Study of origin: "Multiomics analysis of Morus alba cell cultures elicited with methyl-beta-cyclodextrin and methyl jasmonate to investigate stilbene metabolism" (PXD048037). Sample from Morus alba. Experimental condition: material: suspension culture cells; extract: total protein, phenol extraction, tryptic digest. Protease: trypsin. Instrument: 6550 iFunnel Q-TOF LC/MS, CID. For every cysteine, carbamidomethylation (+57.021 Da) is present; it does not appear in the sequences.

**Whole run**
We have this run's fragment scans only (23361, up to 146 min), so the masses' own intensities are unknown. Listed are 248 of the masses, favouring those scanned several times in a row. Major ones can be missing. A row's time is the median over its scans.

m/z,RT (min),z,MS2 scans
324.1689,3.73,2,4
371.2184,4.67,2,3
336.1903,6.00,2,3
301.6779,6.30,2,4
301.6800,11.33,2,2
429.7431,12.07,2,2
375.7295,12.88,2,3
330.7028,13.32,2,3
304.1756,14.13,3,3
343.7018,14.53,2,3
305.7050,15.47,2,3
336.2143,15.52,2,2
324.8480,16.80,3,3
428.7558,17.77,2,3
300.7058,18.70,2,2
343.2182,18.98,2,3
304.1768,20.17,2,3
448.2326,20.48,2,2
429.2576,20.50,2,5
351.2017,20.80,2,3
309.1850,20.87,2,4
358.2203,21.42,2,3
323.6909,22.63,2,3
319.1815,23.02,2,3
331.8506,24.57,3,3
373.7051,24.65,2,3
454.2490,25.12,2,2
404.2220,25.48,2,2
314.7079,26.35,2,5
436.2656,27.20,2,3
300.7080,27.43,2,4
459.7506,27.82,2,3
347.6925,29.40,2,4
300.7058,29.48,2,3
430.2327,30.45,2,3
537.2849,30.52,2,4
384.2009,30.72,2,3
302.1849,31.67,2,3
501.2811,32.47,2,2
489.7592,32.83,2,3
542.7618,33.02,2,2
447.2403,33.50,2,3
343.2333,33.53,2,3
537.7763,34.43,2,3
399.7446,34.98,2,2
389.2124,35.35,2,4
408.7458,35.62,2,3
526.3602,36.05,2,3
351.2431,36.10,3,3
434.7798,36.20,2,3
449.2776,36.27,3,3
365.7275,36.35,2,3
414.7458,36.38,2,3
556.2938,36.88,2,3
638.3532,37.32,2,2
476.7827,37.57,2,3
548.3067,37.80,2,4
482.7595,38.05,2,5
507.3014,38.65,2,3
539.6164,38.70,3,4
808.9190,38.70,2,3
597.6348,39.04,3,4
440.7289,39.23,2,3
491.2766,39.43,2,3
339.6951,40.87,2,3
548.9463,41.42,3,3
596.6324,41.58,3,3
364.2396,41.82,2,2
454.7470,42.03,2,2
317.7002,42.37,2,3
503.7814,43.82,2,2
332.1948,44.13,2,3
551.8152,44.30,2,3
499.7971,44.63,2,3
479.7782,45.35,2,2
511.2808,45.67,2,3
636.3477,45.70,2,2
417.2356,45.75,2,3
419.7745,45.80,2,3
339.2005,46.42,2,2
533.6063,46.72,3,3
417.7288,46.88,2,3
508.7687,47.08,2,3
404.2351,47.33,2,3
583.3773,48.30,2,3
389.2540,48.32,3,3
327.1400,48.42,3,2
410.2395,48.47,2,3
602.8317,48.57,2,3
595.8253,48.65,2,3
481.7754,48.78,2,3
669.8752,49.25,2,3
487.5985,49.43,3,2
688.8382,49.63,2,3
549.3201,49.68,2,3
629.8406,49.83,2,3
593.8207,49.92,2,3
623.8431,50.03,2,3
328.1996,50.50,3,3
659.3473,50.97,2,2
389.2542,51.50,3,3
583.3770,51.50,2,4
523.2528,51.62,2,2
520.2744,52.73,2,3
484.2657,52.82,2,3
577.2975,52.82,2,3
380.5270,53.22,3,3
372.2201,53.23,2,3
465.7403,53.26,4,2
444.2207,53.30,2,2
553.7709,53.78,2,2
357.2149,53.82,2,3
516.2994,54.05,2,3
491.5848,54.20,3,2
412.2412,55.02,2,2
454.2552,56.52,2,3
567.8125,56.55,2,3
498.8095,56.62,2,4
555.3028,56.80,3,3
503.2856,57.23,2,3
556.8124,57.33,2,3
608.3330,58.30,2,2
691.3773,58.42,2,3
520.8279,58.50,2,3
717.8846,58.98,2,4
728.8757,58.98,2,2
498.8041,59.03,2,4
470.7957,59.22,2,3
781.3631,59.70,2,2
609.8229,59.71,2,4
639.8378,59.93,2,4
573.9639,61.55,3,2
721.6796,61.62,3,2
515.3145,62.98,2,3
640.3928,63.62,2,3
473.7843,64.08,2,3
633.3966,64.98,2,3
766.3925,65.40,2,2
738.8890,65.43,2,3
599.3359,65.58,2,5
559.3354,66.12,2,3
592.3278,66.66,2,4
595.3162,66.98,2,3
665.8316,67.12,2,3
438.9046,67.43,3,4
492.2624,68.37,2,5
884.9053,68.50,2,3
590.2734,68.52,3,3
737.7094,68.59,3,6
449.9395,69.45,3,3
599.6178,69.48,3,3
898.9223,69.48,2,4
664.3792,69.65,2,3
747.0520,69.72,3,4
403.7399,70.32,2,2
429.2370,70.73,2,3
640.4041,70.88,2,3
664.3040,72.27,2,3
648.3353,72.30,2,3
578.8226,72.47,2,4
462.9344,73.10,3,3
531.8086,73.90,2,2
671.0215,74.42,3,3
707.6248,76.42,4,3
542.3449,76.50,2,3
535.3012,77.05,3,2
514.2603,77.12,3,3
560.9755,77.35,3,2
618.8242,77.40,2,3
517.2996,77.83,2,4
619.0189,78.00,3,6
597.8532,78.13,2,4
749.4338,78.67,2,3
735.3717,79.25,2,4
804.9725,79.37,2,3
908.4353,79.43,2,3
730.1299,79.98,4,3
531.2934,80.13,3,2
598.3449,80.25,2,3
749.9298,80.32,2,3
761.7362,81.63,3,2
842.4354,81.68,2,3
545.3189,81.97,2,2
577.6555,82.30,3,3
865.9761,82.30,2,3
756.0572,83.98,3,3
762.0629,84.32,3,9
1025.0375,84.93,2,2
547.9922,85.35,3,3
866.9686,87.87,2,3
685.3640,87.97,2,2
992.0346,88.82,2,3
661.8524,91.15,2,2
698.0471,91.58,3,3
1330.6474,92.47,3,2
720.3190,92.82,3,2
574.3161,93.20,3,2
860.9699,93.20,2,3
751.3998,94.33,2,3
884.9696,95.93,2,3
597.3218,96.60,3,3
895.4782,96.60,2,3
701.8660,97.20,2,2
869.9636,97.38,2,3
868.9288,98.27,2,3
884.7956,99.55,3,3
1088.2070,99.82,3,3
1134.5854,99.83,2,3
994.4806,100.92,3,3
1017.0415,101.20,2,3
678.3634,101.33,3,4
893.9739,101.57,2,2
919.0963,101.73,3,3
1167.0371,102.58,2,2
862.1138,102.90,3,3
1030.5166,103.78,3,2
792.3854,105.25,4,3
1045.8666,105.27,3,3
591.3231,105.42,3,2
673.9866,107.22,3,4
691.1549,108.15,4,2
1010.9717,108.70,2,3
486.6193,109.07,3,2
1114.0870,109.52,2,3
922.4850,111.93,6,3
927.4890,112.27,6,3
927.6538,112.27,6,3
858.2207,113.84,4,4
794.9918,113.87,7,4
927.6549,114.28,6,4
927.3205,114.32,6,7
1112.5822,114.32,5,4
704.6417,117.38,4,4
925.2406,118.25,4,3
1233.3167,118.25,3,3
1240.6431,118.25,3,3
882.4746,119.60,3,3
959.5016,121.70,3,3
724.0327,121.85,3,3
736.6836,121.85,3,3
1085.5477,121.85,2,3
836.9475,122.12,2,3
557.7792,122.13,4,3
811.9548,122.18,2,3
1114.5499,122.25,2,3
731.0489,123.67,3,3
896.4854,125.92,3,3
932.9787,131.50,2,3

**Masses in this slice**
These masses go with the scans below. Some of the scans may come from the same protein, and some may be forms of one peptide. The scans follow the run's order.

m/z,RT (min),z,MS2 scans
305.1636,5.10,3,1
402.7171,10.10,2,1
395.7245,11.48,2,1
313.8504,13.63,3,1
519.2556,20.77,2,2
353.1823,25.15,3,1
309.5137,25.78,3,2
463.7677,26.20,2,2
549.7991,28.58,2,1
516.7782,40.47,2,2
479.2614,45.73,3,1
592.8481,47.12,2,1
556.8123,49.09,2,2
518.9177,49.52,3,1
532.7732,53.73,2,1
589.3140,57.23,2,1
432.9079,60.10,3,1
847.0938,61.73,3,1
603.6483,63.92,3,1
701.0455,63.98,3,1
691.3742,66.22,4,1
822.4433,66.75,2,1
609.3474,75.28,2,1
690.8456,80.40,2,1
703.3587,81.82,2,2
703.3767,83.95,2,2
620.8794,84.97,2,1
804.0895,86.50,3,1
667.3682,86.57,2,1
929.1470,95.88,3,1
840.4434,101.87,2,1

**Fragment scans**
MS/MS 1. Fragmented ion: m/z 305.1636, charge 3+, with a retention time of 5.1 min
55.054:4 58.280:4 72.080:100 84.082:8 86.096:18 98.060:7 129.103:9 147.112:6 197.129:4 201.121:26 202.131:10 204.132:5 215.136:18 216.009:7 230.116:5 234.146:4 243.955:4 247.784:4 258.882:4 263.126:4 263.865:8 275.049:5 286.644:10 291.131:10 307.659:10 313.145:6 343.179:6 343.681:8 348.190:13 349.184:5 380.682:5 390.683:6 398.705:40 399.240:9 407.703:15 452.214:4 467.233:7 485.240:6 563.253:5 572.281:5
First choice: VELSHNSK
ID confidence: 0.99
Close rivals: none found
Protein: Serine/arginine-rich splicing factor 7 (L484_027802, W9RD44, Morus notabilis)
Marked peaks: 147.112 is y1 | 234.146 is y2 | 348.190 is y3 | 485.240 is y4 | 572.281 is y5 | 286.644 is y5++ | 343.179 is y6++ | 407.703 is y7++ | 129.103 is y1-H2O | 467.233 is y4-H2O | 398.705 is y7-H2O++ | 201.121 is a2 | 72.080 is immonium V | 84.082 is immonium K-NH3 | 86.096 is immonium L/I

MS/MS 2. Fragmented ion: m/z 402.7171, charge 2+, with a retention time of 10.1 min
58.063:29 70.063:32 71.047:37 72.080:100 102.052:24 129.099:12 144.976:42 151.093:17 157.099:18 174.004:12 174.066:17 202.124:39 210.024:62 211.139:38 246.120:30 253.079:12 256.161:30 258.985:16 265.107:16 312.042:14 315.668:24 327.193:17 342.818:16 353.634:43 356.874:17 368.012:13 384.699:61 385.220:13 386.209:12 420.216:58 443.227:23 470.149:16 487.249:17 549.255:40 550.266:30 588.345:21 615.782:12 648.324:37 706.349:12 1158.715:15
First choice: VGVETSGR
ID confidence: 0.90
Close rivals: none found
Protein: Fe-S metabolism associated domain-containing protein (L484_020221, W9SBQ9, Morus notabilis)
Marked peaks: 420.216 is y4 | 549.255 is y5 | 648.324 is y6 | 157.099 is b2 | 256.161 is b3 | 129.099 is a2 | 72.080 is immonium V

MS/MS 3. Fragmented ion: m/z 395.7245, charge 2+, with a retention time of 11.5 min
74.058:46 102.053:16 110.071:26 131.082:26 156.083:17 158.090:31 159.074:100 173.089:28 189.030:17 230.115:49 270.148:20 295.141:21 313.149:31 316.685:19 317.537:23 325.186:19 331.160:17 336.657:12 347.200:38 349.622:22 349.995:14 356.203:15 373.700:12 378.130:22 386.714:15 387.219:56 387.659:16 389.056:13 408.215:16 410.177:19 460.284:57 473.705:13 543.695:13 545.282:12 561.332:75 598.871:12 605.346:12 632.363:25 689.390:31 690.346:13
First choice: TGATITAR
ID confidence: 0.99
Close rivals: none found
Protein: Wound-induced protein WIN2 (L484_024573, W9RQV4, Morus notabilis)
Marked peaks: 347.200 is y3 | 460.284 is y4 | 561.332 is y5 | 632.363 is y6 | 316.685 is y6++ | 689.390 is y7 | 159.074 is b2 | 230.115 is b3 | 331.160 is b4 | 545.282 is b6 | 158.090 is y1-NH3 | 313.149 is b4-H2O | 74.058 is a1 | 131.082 is a2 | 386.714 is precursor-H2O++ | 173.089 is int AT | 387.219 is int ATIT

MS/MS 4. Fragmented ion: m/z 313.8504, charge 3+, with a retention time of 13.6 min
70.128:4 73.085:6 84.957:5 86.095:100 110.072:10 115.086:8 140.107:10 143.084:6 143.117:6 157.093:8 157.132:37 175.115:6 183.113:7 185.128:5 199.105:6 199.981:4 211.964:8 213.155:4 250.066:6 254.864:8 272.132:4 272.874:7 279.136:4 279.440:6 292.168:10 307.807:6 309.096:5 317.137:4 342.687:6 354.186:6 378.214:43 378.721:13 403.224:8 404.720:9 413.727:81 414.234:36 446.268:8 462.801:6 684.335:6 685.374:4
First choice: LAATHGTLR
ID confidence: 0.98
Close rivals: none found
Protein: Protein FLX-like 2 (L484_009687, W9RE05, Morus notabilis)
Marked peaks: 175.115 is y1 | 446.268 is y4 | 292.168 is y5++ | 342.687 is y6++ | 378.214 is y7++ | 413.727 is y8++ | 185.128 is b2 | 404.720 is y8-H2O++ | 157.132 is a2 | 86.095 is immonium L/I | 110.072 is immonium H

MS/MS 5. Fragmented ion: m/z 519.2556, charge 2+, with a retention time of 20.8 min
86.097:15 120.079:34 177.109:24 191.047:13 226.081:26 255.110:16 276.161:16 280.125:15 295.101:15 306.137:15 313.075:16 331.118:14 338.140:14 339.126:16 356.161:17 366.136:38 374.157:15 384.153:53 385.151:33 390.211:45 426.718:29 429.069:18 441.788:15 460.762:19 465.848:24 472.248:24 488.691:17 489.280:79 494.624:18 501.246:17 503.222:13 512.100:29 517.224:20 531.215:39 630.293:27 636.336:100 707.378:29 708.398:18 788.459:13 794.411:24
First choice: ENSAFVNTR
ID confidence: 0.99
Close rivals: none found
Protein: SHSP domain-containing protein (L484_006034, W9QP55, Morus notabilis)
Marked peaks: 276.161 is y2 | 390.211 is y3 | 489.280 is y4 | 636.336 is y5 | 707.378 is y6 | 794.411 is y7 | 331.118 is b3 | 472.248 is y4-NH3 | 226.081 is b2-H2O | 384.153 is b4-H2O | 531.215 is b5-H2O | 630.293 is b6-H2O | 120.079 is immonium F

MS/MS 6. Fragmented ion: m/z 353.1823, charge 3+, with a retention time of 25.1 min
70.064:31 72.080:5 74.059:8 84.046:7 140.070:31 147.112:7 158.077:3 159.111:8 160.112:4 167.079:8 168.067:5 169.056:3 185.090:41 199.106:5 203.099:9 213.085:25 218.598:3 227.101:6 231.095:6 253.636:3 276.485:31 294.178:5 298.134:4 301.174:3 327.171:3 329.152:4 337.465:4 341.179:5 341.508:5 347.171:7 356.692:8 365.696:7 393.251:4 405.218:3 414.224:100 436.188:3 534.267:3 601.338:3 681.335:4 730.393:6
First choice: ETPEAHVFK
ID confidence: 0.99
Close rivals: none found
Protein: SHSP domain-containing protein (L484_006034, W9QP55, Morus notabilis)
Marked peaks: 147.112 is y1 | 74.059 is y1++ | 294.178 is y2 | 393.251 is y3 | 601.338 is y5 | 301.174 is y5++ | 730.393 is y6 | 365.696 is y6++ | 414.224 is y7++ | 276.485 is y7+++ | 231.095 is b2 | 356.692 is y6-H2O++ | 405.218 is y7-H2O++ | 213.085 is b2-H2O | 203.099 is a2 | 347.171 is precursor-H2O+++ | 199.106 is int TP | 227.101 is int PE | 534.267 is int PEAHV | 681.335 is int PEAHVF | 70.064 is immonium P | 72.080 is immonium V

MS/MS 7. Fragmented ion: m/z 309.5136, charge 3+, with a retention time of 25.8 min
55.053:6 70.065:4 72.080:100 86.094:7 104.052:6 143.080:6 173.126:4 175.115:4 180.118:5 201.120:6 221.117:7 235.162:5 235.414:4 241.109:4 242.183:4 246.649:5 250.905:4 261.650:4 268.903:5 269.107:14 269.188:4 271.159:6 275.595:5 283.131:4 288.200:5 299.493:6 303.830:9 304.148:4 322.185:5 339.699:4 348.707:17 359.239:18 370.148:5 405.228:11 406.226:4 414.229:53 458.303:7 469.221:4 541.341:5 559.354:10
First choice: VMHTVALR
ID confidence: 0.99
Close rivals: none found
Protein: Pyruvate kinase (L484_023313, W9RWF7, Morus notabilis)
Marked peaks: 175.115 is y1 | 288.200 is y2 | 359.239 is y3 | 458.303 is y4 | 559.354 is y5 | 348.707 is y6++ | 414.229 is y7++ | 469.221 is b4 | 541.341 is y5-H2O | 339.699 is y6-H2O++ | 405.228 is y7-H2O++ | 303.830 is precursor-NH3+++ | 241.109 is int MH-CO | 269.107 is int MH | 72.080 is immonium V | 86.094 is immonium L/I | 104.052 is immonium M

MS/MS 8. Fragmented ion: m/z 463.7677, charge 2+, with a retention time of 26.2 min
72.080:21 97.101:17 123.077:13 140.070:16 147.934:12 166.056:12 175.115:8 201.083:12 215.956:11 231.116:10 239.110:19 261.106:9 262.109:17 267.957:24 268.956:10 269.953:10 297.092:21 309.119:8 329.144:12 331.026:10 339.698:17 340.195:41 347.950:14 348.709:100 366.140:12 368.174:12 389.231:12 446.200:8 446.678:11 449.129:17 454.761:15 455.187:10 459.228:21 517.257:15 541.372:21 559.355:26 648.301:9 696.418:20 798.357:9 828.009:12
First choice: VMHTVALR
ID confidence: 0.75
Close rivals: none found
Protein: Pyruvate kinase (L484_023313, W9RWF7, Morus notabilis), if the peptide is right
Marked peaks: 559.355 is y5 | 696.418 is y6 | 348.709 is y6++ | 231.116 is b2 | 368.174 is b3 | 340.195 is y6-NH3++ | 454.761 is precursor-H2O++ | 72.080 is immonium V

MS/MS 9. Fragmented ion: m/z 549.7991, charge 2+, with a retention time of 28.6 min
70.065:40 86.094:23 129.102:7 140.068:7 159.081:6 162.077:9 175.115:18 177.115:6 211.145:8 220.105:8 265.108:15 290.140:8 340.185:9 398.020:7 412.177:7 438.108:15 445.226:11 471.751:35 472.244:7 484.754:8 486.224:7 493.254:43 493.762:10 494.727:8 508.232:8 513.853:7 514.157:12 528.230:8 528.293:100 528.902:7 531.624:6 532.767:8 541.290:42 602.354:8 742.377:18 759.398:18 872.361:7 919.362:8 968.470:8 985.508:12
First choice: LPENAK[Carbamyl]IDR
ID confidence: 0.65
Close rivals: none found
Protein: SHSP domain-containing protein (L484_006034, W9QP55, Morus notabilis), if the peptide is right
Marked peaks: 175.115 is y1 | 290.140 is y2 | 759.398 is y6 | 985.508 is y8 | 493.254 is y8++ | 211.145 is b2 | 340.185 is b3 | 742.377 is y6-NH3 | 968.470 is y8-NH3 | 508.232 is b5-NH3 | 541.290 is precursor-NH3++ | 412.177 is int PENA | 70.065 is immonium P | 86.094 is immonium L/I

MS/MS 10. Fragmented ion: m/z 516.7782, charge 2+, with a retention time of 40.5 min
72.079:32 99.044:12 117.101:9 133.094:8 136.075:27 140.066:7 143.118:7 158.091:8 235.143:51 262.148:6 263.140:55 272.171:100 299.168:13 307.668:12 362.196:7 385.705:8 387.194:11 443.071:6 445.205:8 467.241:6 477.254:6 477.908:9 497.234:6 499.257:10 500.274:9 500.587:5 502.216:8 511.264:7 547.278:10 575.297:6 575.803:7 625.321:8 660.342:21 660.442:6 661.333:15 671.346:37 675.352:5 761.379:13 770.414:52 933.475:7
First choice: VYVGNLDPR
ID confidence: 0.99
Close rivals: none found
Protein: Serine/arginine-rich splicing factor 7 (L484_027802, W9RD44, Morus notabilis)
Marked peaks: 272.171 is y2 | 387.194 is y3 | 500.274 is y4 | 307.668 is y5++ | 671.346 is y6 | 770.414 is y7 | 385.705 is y7++ | 933.475 is y8 | 467.241 is y8++ | 263.140 is b2 | 761.379 is b7 | 158.091 is y1-NH3 | 235.143 is a2 | 72.079 is immonium V | 136.075 is immonium Y

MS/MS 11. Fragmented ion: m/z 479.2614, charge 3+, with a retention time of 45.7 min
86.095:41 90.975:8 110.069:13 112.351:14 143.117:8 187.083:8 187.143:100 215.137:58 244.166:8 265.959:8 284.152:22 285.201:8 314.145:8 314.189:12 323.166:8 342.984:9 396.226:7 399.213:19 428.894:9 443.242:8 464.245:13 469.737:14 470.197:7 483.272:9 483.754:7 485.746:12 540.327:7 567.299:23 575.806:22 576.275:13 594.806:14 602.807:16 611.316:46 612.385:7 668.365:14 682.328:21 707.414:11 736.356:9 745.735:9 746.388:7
First choice: TLANAGLIDPASHR
ID confidence: 0.90
Close rivals: none found
Protein: 2Fe-2S ferredoxin-type domain-containing protein (L484_007445, W9R7K3, Morus notabilis)
Marked peaks: 399.213 is y3 | 567.299 is y5 | 284.152 is y5++ | 682.328 is y6 | 575.806 is y11++ | 611.316 is y12++ | 215.137 is b2 | 602.807 is y12-NH3++ | 187.143 is a2 | 314.145 is int ANAG | 86.095 is immonium L/I | 110.069 is immonium H

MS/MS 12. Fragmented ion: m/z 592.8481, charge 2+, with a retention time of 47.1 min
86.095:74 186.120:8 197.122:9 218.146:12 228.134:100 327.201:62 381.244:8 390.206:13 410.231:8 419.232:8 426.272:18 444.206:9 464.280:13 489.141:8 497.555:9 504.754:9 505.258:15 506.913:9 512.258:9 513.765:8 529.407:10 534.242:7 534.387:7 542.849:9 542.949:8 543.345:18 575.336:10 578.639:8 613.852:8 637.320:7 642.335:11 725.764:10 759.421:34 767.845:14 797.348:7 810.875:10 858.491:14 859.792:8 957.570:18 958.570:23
First choice: INVVTDPVVTK
ID confidence: 0.90
Close rivals: none found
Protein: Mitochondrial import inner membrane translocase subunit TIM44 (L484_005019, W9RRU8, Morus notabilis)
Marked peaks: 543.345 is y5 | 759.421 is y7 | 858.491 is y8 | 957.570 is y9 | 228.134 is b2 | 327.201 is b3 | 426.272 is b4 | 642.335 is b6 | 86.095 is immonium L/I

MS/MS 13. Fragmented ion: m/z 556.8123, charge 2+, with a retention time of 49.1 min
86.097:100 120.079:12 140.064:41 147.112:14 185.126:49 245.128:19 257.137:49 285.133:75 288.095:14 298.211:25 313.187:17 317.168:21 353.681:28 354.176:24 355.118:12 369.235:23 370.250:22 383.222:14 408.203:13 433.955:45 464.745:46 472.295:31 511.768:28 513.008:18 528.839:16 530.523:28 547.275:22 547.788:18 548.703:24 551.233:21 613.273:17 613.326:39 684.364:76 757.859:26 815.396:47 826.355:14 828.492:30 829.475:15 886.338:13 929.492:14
First choice: ALLMAGPPGTGK
ID confidence: 0.90
Close rivals: none found
Protein: RuvB-like helicase (L484_009480, W9QZR4, Morus notabilis)
Marked peaks: 147.112 is y1 | 613.326 is y7 | 684.364 is y8 | 815.396 is y9 | 408.203 is y9++ | 464.745 is y10++ | 185.126 is b2 | 298.211 is b3 | 86.097 is immonium L/I

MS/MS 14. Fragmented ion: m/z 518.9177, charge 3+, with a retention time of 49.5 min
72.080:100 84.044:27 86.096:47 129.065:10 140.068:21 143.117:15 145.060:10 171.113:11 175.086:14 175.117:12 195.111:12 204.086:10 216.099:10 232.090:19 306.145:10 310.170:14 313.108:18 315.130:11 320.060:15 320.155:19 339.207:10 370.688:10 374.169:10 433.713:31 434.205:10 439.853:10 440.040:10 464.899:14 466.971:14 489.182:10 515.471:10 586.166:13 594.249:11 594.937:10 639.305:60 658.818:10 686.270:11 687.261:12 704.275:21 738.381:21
First choice: SGSAADSQIVSDYVR
ID confidence: 0.99
Close rivals: none found
Protein: Proteasome subunit beta (L484_019878, W9S9W3, Morus notabilis)
Marked peaks: 175.117 is y1 | 639.305 is y5 | 320.155 is y5++ | 738.381 is y6 | 145.060 is b2 | 232.090 is b3 | 374.169 is b5 | 704.275 is b8 | 686.270 is b8-H2O | 687.261 is b8-NH3 | 72.080 is immonium V | 84.044 is immonium Q-NH3 | 86.096 is immonium L/I

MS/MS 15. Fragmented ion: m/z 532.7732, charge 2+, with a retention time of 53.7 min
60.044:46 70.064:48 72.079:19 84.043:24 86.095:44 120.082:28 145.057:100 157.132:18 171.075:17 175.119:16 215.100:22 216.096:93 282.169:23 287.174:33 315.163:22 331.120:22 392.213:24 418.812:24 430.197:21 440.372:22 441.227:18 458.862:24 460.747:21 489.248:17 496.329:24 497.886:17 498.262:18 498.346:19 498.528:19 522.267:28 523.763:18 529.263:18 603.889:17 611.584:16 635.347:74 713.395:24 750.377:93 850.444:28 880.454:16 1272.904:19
First choice: not identified

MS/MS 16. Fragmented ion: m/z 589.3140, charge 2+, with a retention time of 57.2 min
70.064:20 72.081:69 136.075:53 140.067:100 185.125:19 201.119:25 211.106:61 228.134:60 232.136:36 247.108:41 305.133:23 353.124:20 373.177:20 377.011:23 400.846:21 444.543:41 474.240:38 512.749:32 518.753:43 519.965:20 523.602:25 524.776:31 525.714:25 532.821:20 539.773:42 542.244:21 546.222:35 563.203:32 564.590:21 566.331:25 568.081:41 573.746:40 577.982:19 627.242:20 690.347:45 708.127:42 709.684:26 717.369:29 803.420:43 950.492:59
First choice: VQFLTEVEGR
ID confidence: 0.99
Close rivals: none found
Protein: Ferredoxin-thioredoxin reductase, variable chain (L484_011027, W9RQM9, Morus notabilis)
Marked peaks: 232.136 is y2 | 690.347 is y6 | 803.420 is y7 | 950.492 is y8 | 539.773 is y9++ | 228.134 is b2 | 211.106 is b2-NH3 | 72.081 is immonium V

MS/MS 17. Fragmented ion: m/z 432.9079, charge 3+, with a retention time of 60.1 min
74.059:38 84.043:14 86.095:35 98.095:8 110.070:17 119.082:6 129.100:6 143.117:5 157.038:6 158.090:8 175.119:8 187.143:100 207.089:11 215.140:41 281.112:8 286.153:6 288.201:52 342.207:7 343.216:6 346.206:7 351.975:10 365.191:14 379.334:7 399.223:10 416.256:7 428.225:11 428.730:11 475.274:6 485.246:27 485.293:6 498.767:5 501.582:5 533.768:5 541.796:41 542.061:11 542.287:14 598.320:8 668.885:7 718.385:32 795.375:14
First choice: TLLNHPAFDLR
ID confidence: 0.99
Close rivals: none found
Protein: Aminopeptidase N (L484_024255, W9QHB9, Morus notabilis)
Marked peaks: 175.119 is y1 | 288.201 is y2 | 718.385 is y6 | 428.225 is y7++ | 485.246 is y8++ | 541.796 is y9++ | 399.223 is y10+++ | 215.140 is b2 | 158.090 is y1-NH3 | 74.059 is a1 | 187.143 is a2 | 365.191 is int LNH | 86.095 is immonium L/I | 110.070 is immonium H | 428.730 is y7++ isotope

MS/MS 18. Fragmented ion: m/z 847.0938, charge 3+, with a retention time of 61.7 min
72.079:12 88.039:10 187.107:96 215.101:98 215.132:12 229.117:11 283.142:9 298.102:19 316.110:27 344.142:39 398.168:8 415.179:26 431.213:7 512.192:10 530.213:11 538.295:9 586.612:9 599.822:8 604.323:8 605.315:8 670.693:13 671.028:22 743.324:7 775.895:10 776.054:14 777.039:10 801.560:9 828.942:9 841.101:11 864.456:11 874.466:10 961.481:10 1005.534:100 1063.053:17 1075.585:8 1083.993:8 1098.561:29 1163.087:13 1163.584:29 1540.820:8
First choice: DVEADPNAATRPVEISGTLDNINK
ID confidence: 0.90
Close rivals: none found
Protein: Far upstream element-binding protein 3 (L484_026110, W9RG82, Morus notabilis)
Marked peaks: 874.466 is y8 | 961.481 is y9 | 828.942 is y15++ | 864.456 is y16++ | 1005.534 is y19++ | 1063.053 is y20++ | 1098.561 is y21++ | 1163.087 is y22++ | 215.101 is b2 | 344.142 is b3 | 415.179 is b4 | 530.213 is b5 | 512.192 is b5-H2O | 88.039 is a1 | 187.107 is a2 | 841.101 is precursor-H2O+++ | 229.117 is int VE | 298.102 is int EAD-H2O | 316.110 is int EAD | 72.079 is immonium V | 1163.584 is y22++ isotope

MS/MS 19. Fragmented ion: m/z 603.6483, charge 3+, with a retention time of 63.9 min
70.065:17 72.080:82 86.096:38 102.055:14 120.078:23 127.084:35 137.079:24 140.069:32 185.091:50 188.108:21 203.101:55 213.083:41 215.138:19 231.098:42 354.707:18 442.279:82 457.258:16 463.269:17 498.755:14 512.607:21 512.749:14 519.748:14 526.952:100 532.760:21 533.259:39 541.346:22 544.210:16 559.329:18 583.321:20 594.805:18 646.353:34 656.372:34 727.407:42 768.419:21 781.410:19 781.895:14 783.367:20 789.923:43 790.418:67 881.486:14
First choice: ETPEAHVFK[Carbamyl]ADVPGLR
ID confidence: 0.35
Close rivals: none found
Protein: SHSP domain-containing protein (L484_006034, W9QP55, Morus notabilis), if the peptide is right
Marked peaks: 442.279 is y4 | 541.346 is y5 | 656.372 is y6 | 727.407 is y7 | 789.923 is y14++ | 526.952 is y14+++ | 231.098 is b2 | 881.486 is y8-NH3 | 781.410 is y14-NH3++ | 213.083 is b2-H2O | 532.760 is b9-H2O++ | 533.259 is b9-NH3++ | 102.055 is a1 | 203.101 is a2 | 70.065 is immonium P | 72.080 is immonium V | 86.096 is immonium L/I | 120.078 is immonium F | 790.418 is y14++ isotope

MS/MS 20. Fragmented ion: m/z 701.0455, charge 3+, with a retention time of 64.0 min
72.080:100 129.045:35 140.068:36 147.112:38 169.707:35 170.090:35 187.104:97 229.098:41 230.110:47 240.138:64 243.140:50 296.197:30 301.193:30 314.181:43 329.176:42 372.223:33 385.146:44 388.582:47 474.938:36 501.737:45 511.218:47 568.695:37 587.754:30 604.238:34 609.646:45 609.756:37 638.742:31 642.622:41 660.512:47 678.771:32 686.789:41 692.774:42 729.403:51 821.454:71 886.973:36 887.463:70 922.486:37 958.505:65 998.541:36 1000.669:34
First choice: VSAAMENGVLTVTVPKEEVK
ID confidence: 0.90
Close rivals: none found
Protein: SHSP domain-containing protein (L484_006034, W9QP55, Morus notabilis)
Marked peaks: 147.112 is y1 | 729.403 is y6 | 821.454 is y15++ | 886.973 is y16++ | 922.486 is y17++ | 187.104 is b2 | 329.176 is b4 | 240.138 is b3-H2O | 230.110 is int SAA | 72.080 is immonium V

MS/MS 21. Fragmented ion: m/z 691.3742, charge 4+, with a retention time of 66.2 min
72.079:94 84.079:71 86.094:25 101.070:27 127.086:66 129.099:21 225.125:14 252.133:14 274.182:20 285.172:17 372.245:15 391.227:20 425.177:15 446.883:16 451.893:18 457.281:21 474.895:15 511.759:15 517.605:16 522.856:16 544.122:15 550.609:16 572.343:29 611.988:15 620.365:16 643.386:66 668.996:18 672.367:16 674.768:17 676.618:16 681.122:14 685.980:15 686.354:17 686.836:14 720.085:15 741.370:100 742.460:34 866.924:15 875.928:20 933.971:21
First choice: YFLHQHTIQQGQPATVK[Carbamyl]VAANLVR
ID confidence: 0.40
Close rivals: none found
Protein: Proteasome subunit beta (L484_019878, W9S9W3, Morus notabilis), if the peptide is right
Marked peaks: 274.182 is y2 | 572.343 is y5 | 643.386 is y6 | 742.460 is y7 | 457.281 is y8++ | 451.893 is b11+++ | 741.370 is b12++ | 550.609 is b14+++ | 875.928 is b15++ | 511.759 is b8-H2O++ | 866.924 is b15-H2O++ | 72.079 is immonium V | 86.094 is immonium L/I | 101.070 is immonium Q

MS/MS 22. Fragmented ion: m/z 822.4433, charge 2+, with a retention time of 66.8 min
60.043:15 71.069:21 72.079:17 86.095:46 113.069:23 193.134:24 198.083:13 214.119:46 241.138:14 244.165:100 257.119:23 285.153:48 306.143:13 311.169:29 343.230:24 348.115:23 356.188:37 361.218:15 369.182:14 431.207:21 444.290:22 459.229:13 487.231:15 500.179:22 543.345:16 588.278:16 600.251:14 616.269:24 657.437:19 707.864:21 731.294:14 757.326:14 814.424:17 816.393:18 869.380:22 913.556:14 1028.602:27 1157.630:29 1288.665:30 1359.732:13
First choice: [Formyl]-VSAAMENGVLTVTVPK
ID confidence: 0.30
Close rivals: none found
Protein: SHSP domain-containing protein (L484_006034, W9QP55, Morus notabilis), if the peptide is right
Marked peaks: 244.165 is y2 | 343.230 is y3 | 543.345 is y5 | 913.556 is y9 | 731.294 is b7 | 869.380 is b9-H2O | 60.043 is immonium S | 72.079 is immonium V | 86.095 is immonium L/I

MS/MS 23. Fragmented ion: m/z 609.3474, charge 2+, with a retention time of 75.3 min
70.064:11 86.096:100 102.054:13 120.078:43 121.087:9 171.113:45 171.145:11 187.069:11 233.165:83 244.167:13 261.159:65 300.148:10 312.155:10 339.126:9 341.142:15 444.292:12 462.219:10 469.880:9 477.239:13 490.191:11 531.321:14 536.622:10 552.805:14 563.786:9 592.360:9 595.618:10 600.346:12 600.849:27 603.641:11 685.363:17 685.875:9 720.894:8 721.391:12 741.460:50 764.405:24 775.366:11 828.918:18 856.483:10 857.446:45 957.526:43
First choice: IFTDPISGIVR
ID confidence: 0.99
Close rivals: none found
Protein: Single-stranded DNA-binding protein (L484_022283, W9SGS7, Morus notabilis)
Marked peaks: 444.292 is y4 | 531.321 is y5 | 741.460 is y7 | 856.483 is y8 | 957.526 is y9 | 552.805 is y10++ | 261.159 is b2 | 477.239 is b4 | 233.165 is a2 | 600.346 is precursor-H2O++ | 171.113 is int GI | 70.064 is immonium P | 86.096 is immonium L/I | 120.078 is immonium F

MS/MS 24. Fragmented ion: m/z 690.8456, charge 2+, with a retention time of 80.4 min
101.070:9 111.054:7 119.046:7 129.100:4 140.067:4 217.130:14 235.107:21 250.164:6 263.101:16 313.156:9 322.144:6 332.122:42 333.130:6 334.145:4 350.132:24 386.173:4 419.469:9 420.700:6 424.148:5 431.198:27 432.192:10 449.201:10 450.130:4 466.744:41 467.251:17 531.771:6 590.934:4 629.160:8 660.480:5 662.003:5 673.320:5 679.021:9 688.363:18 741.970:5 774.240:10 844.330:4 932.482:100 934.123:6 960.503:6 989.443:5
First choice: DFSVPFPSELSR
ID confidence: 0.40
Close rivals: none found
Marked peaks: 688.363 is y6 | 932.482 is y8 | 466.744 is y8++ | 263.101 is b2 | 350.132 is b3 | 449.201 is b4 | 332.122 is b3-H2O | 431.198 is b4-H2O | 235.107 is a2 | 322.144 is a3

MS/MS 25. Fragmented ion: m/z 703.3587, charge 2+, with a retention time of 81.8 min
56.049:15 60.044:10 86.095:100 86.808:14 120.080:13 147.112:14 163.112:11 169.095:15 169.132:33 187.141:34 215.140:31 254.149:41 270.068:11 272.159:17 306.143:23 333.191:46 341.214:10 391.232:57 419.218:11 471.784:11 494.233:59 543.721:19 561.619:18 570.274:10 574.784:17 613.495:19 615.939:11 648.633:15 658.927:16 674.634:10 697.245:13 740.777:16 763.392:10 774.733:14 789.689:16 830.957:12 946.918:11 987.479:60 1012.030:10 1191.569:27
First choice: ITGFPVIDDDWK
ID confidence: 0.90
Close rivals: none found
Protein: CBS domain-containing protein CBSX1 (L484_007219, W9QU25, Morus notabilis)
Marked peaks: 147.112 is y1 | 333.191 is y2 | 987.479 is y8 | 494.233 is y8++ | 1191.569 is y10 | 215.140 is b2 | 272.159 is b3 | 254.149 is b3-H2O | 187.141 is a2 | 306.143 is int TGF | 86.095 is immonium L/I | 120.080 is immonium F

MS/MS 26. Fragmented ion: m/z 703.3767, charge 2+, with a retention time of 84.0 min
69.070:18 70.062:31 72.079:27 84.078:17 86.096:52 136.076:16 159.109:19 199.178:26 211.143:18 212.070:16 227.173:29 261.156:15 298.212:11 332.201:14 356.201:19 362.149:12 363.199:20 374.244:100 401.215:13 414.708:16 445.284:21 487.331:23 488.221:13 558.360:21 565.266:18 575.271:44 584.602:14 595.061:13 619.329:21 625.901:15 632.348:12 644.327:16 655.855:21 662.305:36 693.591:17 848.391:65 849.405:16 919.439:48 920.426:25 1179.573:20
First choice: IIFIAWSPDTSR
ID confidence: 0.99
Close rivals: none found
Protein: Actin-depolymerizing factor 2 (L484_025394, W9RCV0, Morus notabilis)
Marked peaks: 363.199 is y3 | 575.271 is y5 | 662.305 is y6 | 848.391 is y7 | 919.439 is y8 | 1179.573 is y10 | 227.173 is b2 | 374.244 is b3 | 487.331 is b4 | 558.360 is b5 | 199.178 is a2 | 70.062 is immonium P | 86.096 is immonium L/I

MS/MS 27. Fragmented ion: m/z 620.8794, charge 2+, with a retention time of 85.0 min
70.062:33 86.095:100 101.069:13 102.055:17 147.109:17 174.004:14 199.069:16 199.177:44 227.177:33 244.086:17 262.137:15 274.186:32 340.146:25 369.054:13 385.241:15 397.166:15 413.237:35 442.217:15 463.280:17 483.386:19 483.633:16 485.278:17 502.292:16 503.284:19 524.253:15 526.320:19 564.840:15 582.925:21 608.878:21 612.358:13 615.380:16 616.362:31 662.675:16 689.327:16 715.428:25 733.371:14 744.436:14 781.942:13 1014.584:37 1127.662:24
First choice: LLGEIVLQLDK
ID confidence: 0.99
Close rivals: none found
Protein: Aminopeptidase N (L484_024255, W9QHB9, Morus notabilis)
Marked peaks: 262.137 is y2 | 503.284 is y4 | 616.362 is y5 | 715.428 is y6 | 1014.584 is y9 | 1127.662 is y10 | 227.177 is b2 | 413.237 is b4 | 526.320 is b5 | 485.278 is y4-H2O | 199.177 is a2 | 385.241 is a4 | 612.358 is precursor-NH3++ | 86.095 is immonium L/I | 101.069 is immonium Q | 102.055 is immonium E

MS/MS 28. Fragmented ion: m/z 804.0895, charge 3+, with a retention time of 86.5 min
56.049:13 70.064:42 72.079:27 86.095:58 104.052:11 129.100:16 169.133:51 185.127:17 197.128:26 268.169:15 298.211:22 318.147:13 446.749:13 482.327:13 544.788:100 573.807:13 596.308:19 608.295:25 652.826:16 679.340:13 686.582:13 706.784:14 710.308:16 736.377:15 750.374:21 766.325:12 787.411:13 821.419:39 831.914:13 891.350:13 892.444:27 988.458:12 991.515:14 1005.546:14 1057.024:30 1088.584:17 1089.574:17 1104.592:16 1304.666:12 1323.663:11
First choice: LALALADEHAVSMPVAAAANEAFK
ID confidence: 0.99
Close rivals: none found
Protein: Putative oxidoreductase (L484_027144, W9S144, Morus notabilis)
Marked peaks: 608.295 is y5 | 679.340 is y6 | 750.374 is y7 | 821.419 is y8 | 892.444 is y9 | 991.515 is y10 | 1088.584 is y11 | 544.788 is y11++ | 1057.024 is y21++ | 185.127 is b2 | 298.211 is b3 | 482.327 is b5 | 1005.546 is b10 | 1104.592 is b11 | 596.308 is b12++ | 129.100 is y1-H2O | 1304.666 is b13-H2O | 652.826 is b13-H2O++ | 169.133 is int PV-CO | 197.128 is int PV | 318.147 is int VSM | 70.064 is immonium P | 72.079 is immonium V | 86.095 is immonium L/I | 104.052 is immonium M

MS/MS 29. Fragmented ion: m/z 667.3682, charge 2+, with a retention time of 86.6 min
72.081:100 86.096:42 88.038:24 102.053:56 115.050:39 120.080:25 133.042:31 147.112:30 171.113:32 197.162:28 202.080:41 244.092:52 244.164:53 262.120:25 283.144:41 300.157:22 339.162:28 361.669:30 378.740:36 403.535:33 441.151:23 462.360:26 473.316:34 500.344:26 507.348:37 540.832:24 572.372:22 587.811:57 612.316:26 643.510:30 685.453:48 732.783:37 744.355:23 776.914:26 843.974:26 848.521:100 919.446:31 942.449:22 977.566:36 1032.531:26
First choice: ENLEYLVNLVK
ID confidence: 0.90
Close rivals: none found
Protein: Putative quinone-oxidoreductase-like protein (L484_015814, W9RLQ1, Morus notabilis)
Marked peaks: 147.112 is y1 | 473.316 is y4 | 572.372 is y5 | 685.453 is y6 | 848.521 is y7 | 977.566 is y8 | 244.092 is b2 | 339.162 is b3-H2O | 744.355 is b6-H2O | 102.053 is a1 | 72.081 is immonium V | 86.096 is immonium L/I

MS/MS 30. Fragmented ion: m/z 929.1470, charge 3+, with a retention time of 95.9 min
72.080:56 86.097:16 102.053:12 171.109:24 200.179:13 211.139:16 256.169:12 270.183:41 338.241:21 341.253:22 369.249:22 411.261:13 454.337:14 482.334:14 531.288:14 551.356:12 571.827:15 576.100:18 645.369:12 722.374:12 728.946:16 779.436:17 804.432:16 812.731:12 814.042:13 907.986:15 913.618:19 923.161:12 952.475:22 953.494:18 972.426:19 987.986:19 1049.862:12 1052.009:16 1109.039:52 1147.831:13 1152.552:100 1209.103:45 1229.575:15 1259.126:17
First choice: IGVVLSGGQAPGGHNVISGIYDYLQDR
ID confidence: 0.90
Close rivals: none found
Protein: Pyrophosphate--fructose 6-phosphate 1-phosphotransferase subunit beta (PFP-BETA, W9RHD5, Morus notabilis)
Marked peaks: 531.288 is y4 | 972.426 is y7 | 1229.575 is y10 | 952.475 is y17++ | 987.986 is y18++ | 1052.009 is y19++ | 1109.039 is y21++ | 1152.552 is y22++ | 1209.103 is y23++ | 270.183 is b3 | 369.249 is b4 | 482.334 is b5 | 551.356 is b6-H2O | 341.253 is a4 | 454.337 is a5 | 72.080 is immonium V | 86.097 is immonium L/I

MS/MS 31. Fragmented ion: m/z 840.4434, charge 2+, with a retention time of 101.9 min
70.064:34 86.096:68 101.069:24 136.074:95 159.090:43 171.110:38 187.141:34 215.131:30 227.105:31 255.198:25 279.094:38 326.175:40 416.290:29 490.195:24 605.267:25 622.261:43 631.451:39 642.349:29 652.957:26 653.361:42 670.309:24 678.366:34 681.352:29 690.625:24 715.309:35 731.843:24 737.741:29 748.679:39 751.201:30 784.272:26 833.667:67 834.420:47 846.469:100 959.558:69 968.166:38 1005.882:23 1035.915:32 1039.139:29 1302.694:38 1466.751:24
First choice: TLYDEVIPAFDVLGK
ID confidence: 0.90
Close rivals: none found
Protein: Putative oxidoreductase (L484_027144, W9S144, Morus notabilis)
Marked peaks: 416.290 is y4 | 846.469 is y8 | 959.558 is y9 | 1302.694 is y12 | 622.261 is b5 | 834.420 is b7 | 187.141 is a2 | 70.064 is immonium P | 86.096 is immonium L/I | 136.074 is immonium Y

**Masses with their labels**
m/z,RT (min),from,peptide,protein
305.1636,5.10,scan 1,VELSHNSK,Serine/arginine-rich splicing factor 7 (W9RD44)
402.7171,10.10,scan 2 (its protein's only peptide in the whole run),VGVETSGR,Fe-S metabolism associated domain-containing protein (W9SBQ9) (rests on one peptide)
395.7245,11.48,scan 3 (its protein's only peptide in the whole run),TGATITAR,Wound-induced protein WIN2 (W9RQV4) (rests on one peptide)
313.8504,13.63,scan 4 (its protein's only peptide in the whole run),LAATHGTLR,Protein FLX-like 2 (W9RE05) (rests on one peptide)
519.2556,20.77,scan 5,ENSAFVNTR,SHSP domain-containing protein (W9QP55)
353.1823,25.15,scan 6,ETPEAHVFK,SHSP domain-containing protein (W9QP55)
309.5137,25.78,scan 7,VMHTVALR,Pyruvate kinase (W9RWF7)
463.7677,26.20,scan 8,VMHTVALR (uncertain),"Pyruvate kinase (W9RWF7), if the peptide is right"
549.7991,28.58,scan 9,LPENAK[Carbamyl]IDR (uncertain),"SHSP domain-containing protein (W9QP55), if the peptide is right"
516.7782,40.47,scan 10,VYVGNLDPR,Serine/arginine-rich splicing factor 7 (W9RD44)
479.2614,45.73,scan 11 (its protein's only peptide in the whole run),TLANAGLIDPASHR,2Fe-2S ferredoxin-type domain-containing protein (W9R7K3) (rests on one peptide)
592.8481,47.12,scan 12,INVVTDPVVTK,Mitochondrial import inner membrane translocase subunit TIM44 (W9RRU8)
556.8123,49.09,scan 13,ALLMAGPPGTGK,RuvB-like helicase (W9QZR4)
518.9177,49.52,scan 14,SGSAADSQIVSDYVR,Proteasome subunit beta (W9S9W3)
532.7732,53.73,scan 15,unknown,-
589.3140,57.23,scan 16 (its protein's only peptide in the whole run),VQFLTEVEGR,"Ferredoxin-thioredoxin reductase, variable chain (W9RQM9) (rests on one peptide)"
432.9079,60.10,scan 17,TLLNHPAFDLR,Aminopeptidase N (W9QHB9)
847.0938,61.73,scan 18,DVEADPNAATRPVEISGTLDNINK,Far upstream element-binding protein 3 (W9RG82)
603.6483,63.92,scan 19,ETPEAHVFK[Carbamyl]ADVPGLR (only a guess),"SHSP domain-containing protein (W9QP55), if the peptide is right"
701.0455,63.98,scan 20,VSAAMENGVLTVTVPKEEVK,SHSP domain-containing protein (W9QP55)
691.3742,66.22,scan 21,YFLHQHTIQQGQPATVK[Carbamyl]VAANLVR (only a guess),"Proteasome subunit beta (W9S9W3), if the peptide is right"
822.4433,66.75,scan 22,[Formyl]-VSAAMENGVLTVTVPK (only a guess),"SHSP domain-containing protein (W9QP55), if the peptide is right"
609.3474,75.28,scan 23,IFTDPISGIVR,Single-stranded DNA-binding protein (W9SGS7)
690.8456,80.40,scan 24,DFSVPFPSELSR (only a guess),-
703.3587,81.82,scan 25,ITGFPVIDDDWK,CBS domain-containing protein CBSX1 (W9QU25)
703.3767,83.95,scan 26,IIFIAWSPDTSR,Actin-depolymerizing factor 2 (W9RCV0)
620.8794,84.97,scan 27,LLGEIVLQLDK,Aminopeptidase N (W9QHB9)
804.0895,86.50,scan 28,LALALADEHAVSMPVAAAANEAFK,Putative oxidoreductase (W9S144)
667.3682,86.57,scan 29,ENLEYLVNLVK,Putative quinone-oxidoreductase-like protein (W9RLQ1)
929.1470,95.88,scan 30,IGVVLSGGQAPGGHNVISGIYDYLQDR,PFP-BETA
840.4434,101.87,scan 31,TLYDEVIPAFDVLGK,Putative oxidoreductase (W9S144)

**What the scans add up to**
- Scans 1 and 10: 2 peptides of Serine/arginine-rich splicing factor 7 (L484_027802, W9RD44, Morus notabilis). These scans cover residues 4-12 and 66-73 of its 244 residues.
- Scans 5, 6 and 20: 3 peptides of SHSP domain-containing protein (L484_006034, W9QP55, Morus notabilis). These scans cover residues 49-57, 62-70 and 133-152 of its 164 residues. Scans 9, 19 and 22 may belong here too.
- Scans 17 and 27: 2 peptides of Aminopeptidase N (L484_024255, W9QHB9, Morus notabilis). These scans cover residues 845-855 and 884-894 of its 948 residues.
- Scans 28 and 31: 2 peptides of Putative oxidoreductase (L484_027144, W9S144, Morus notabilis). These scans cover residues 141-155 and 242-265 of its 291 residues.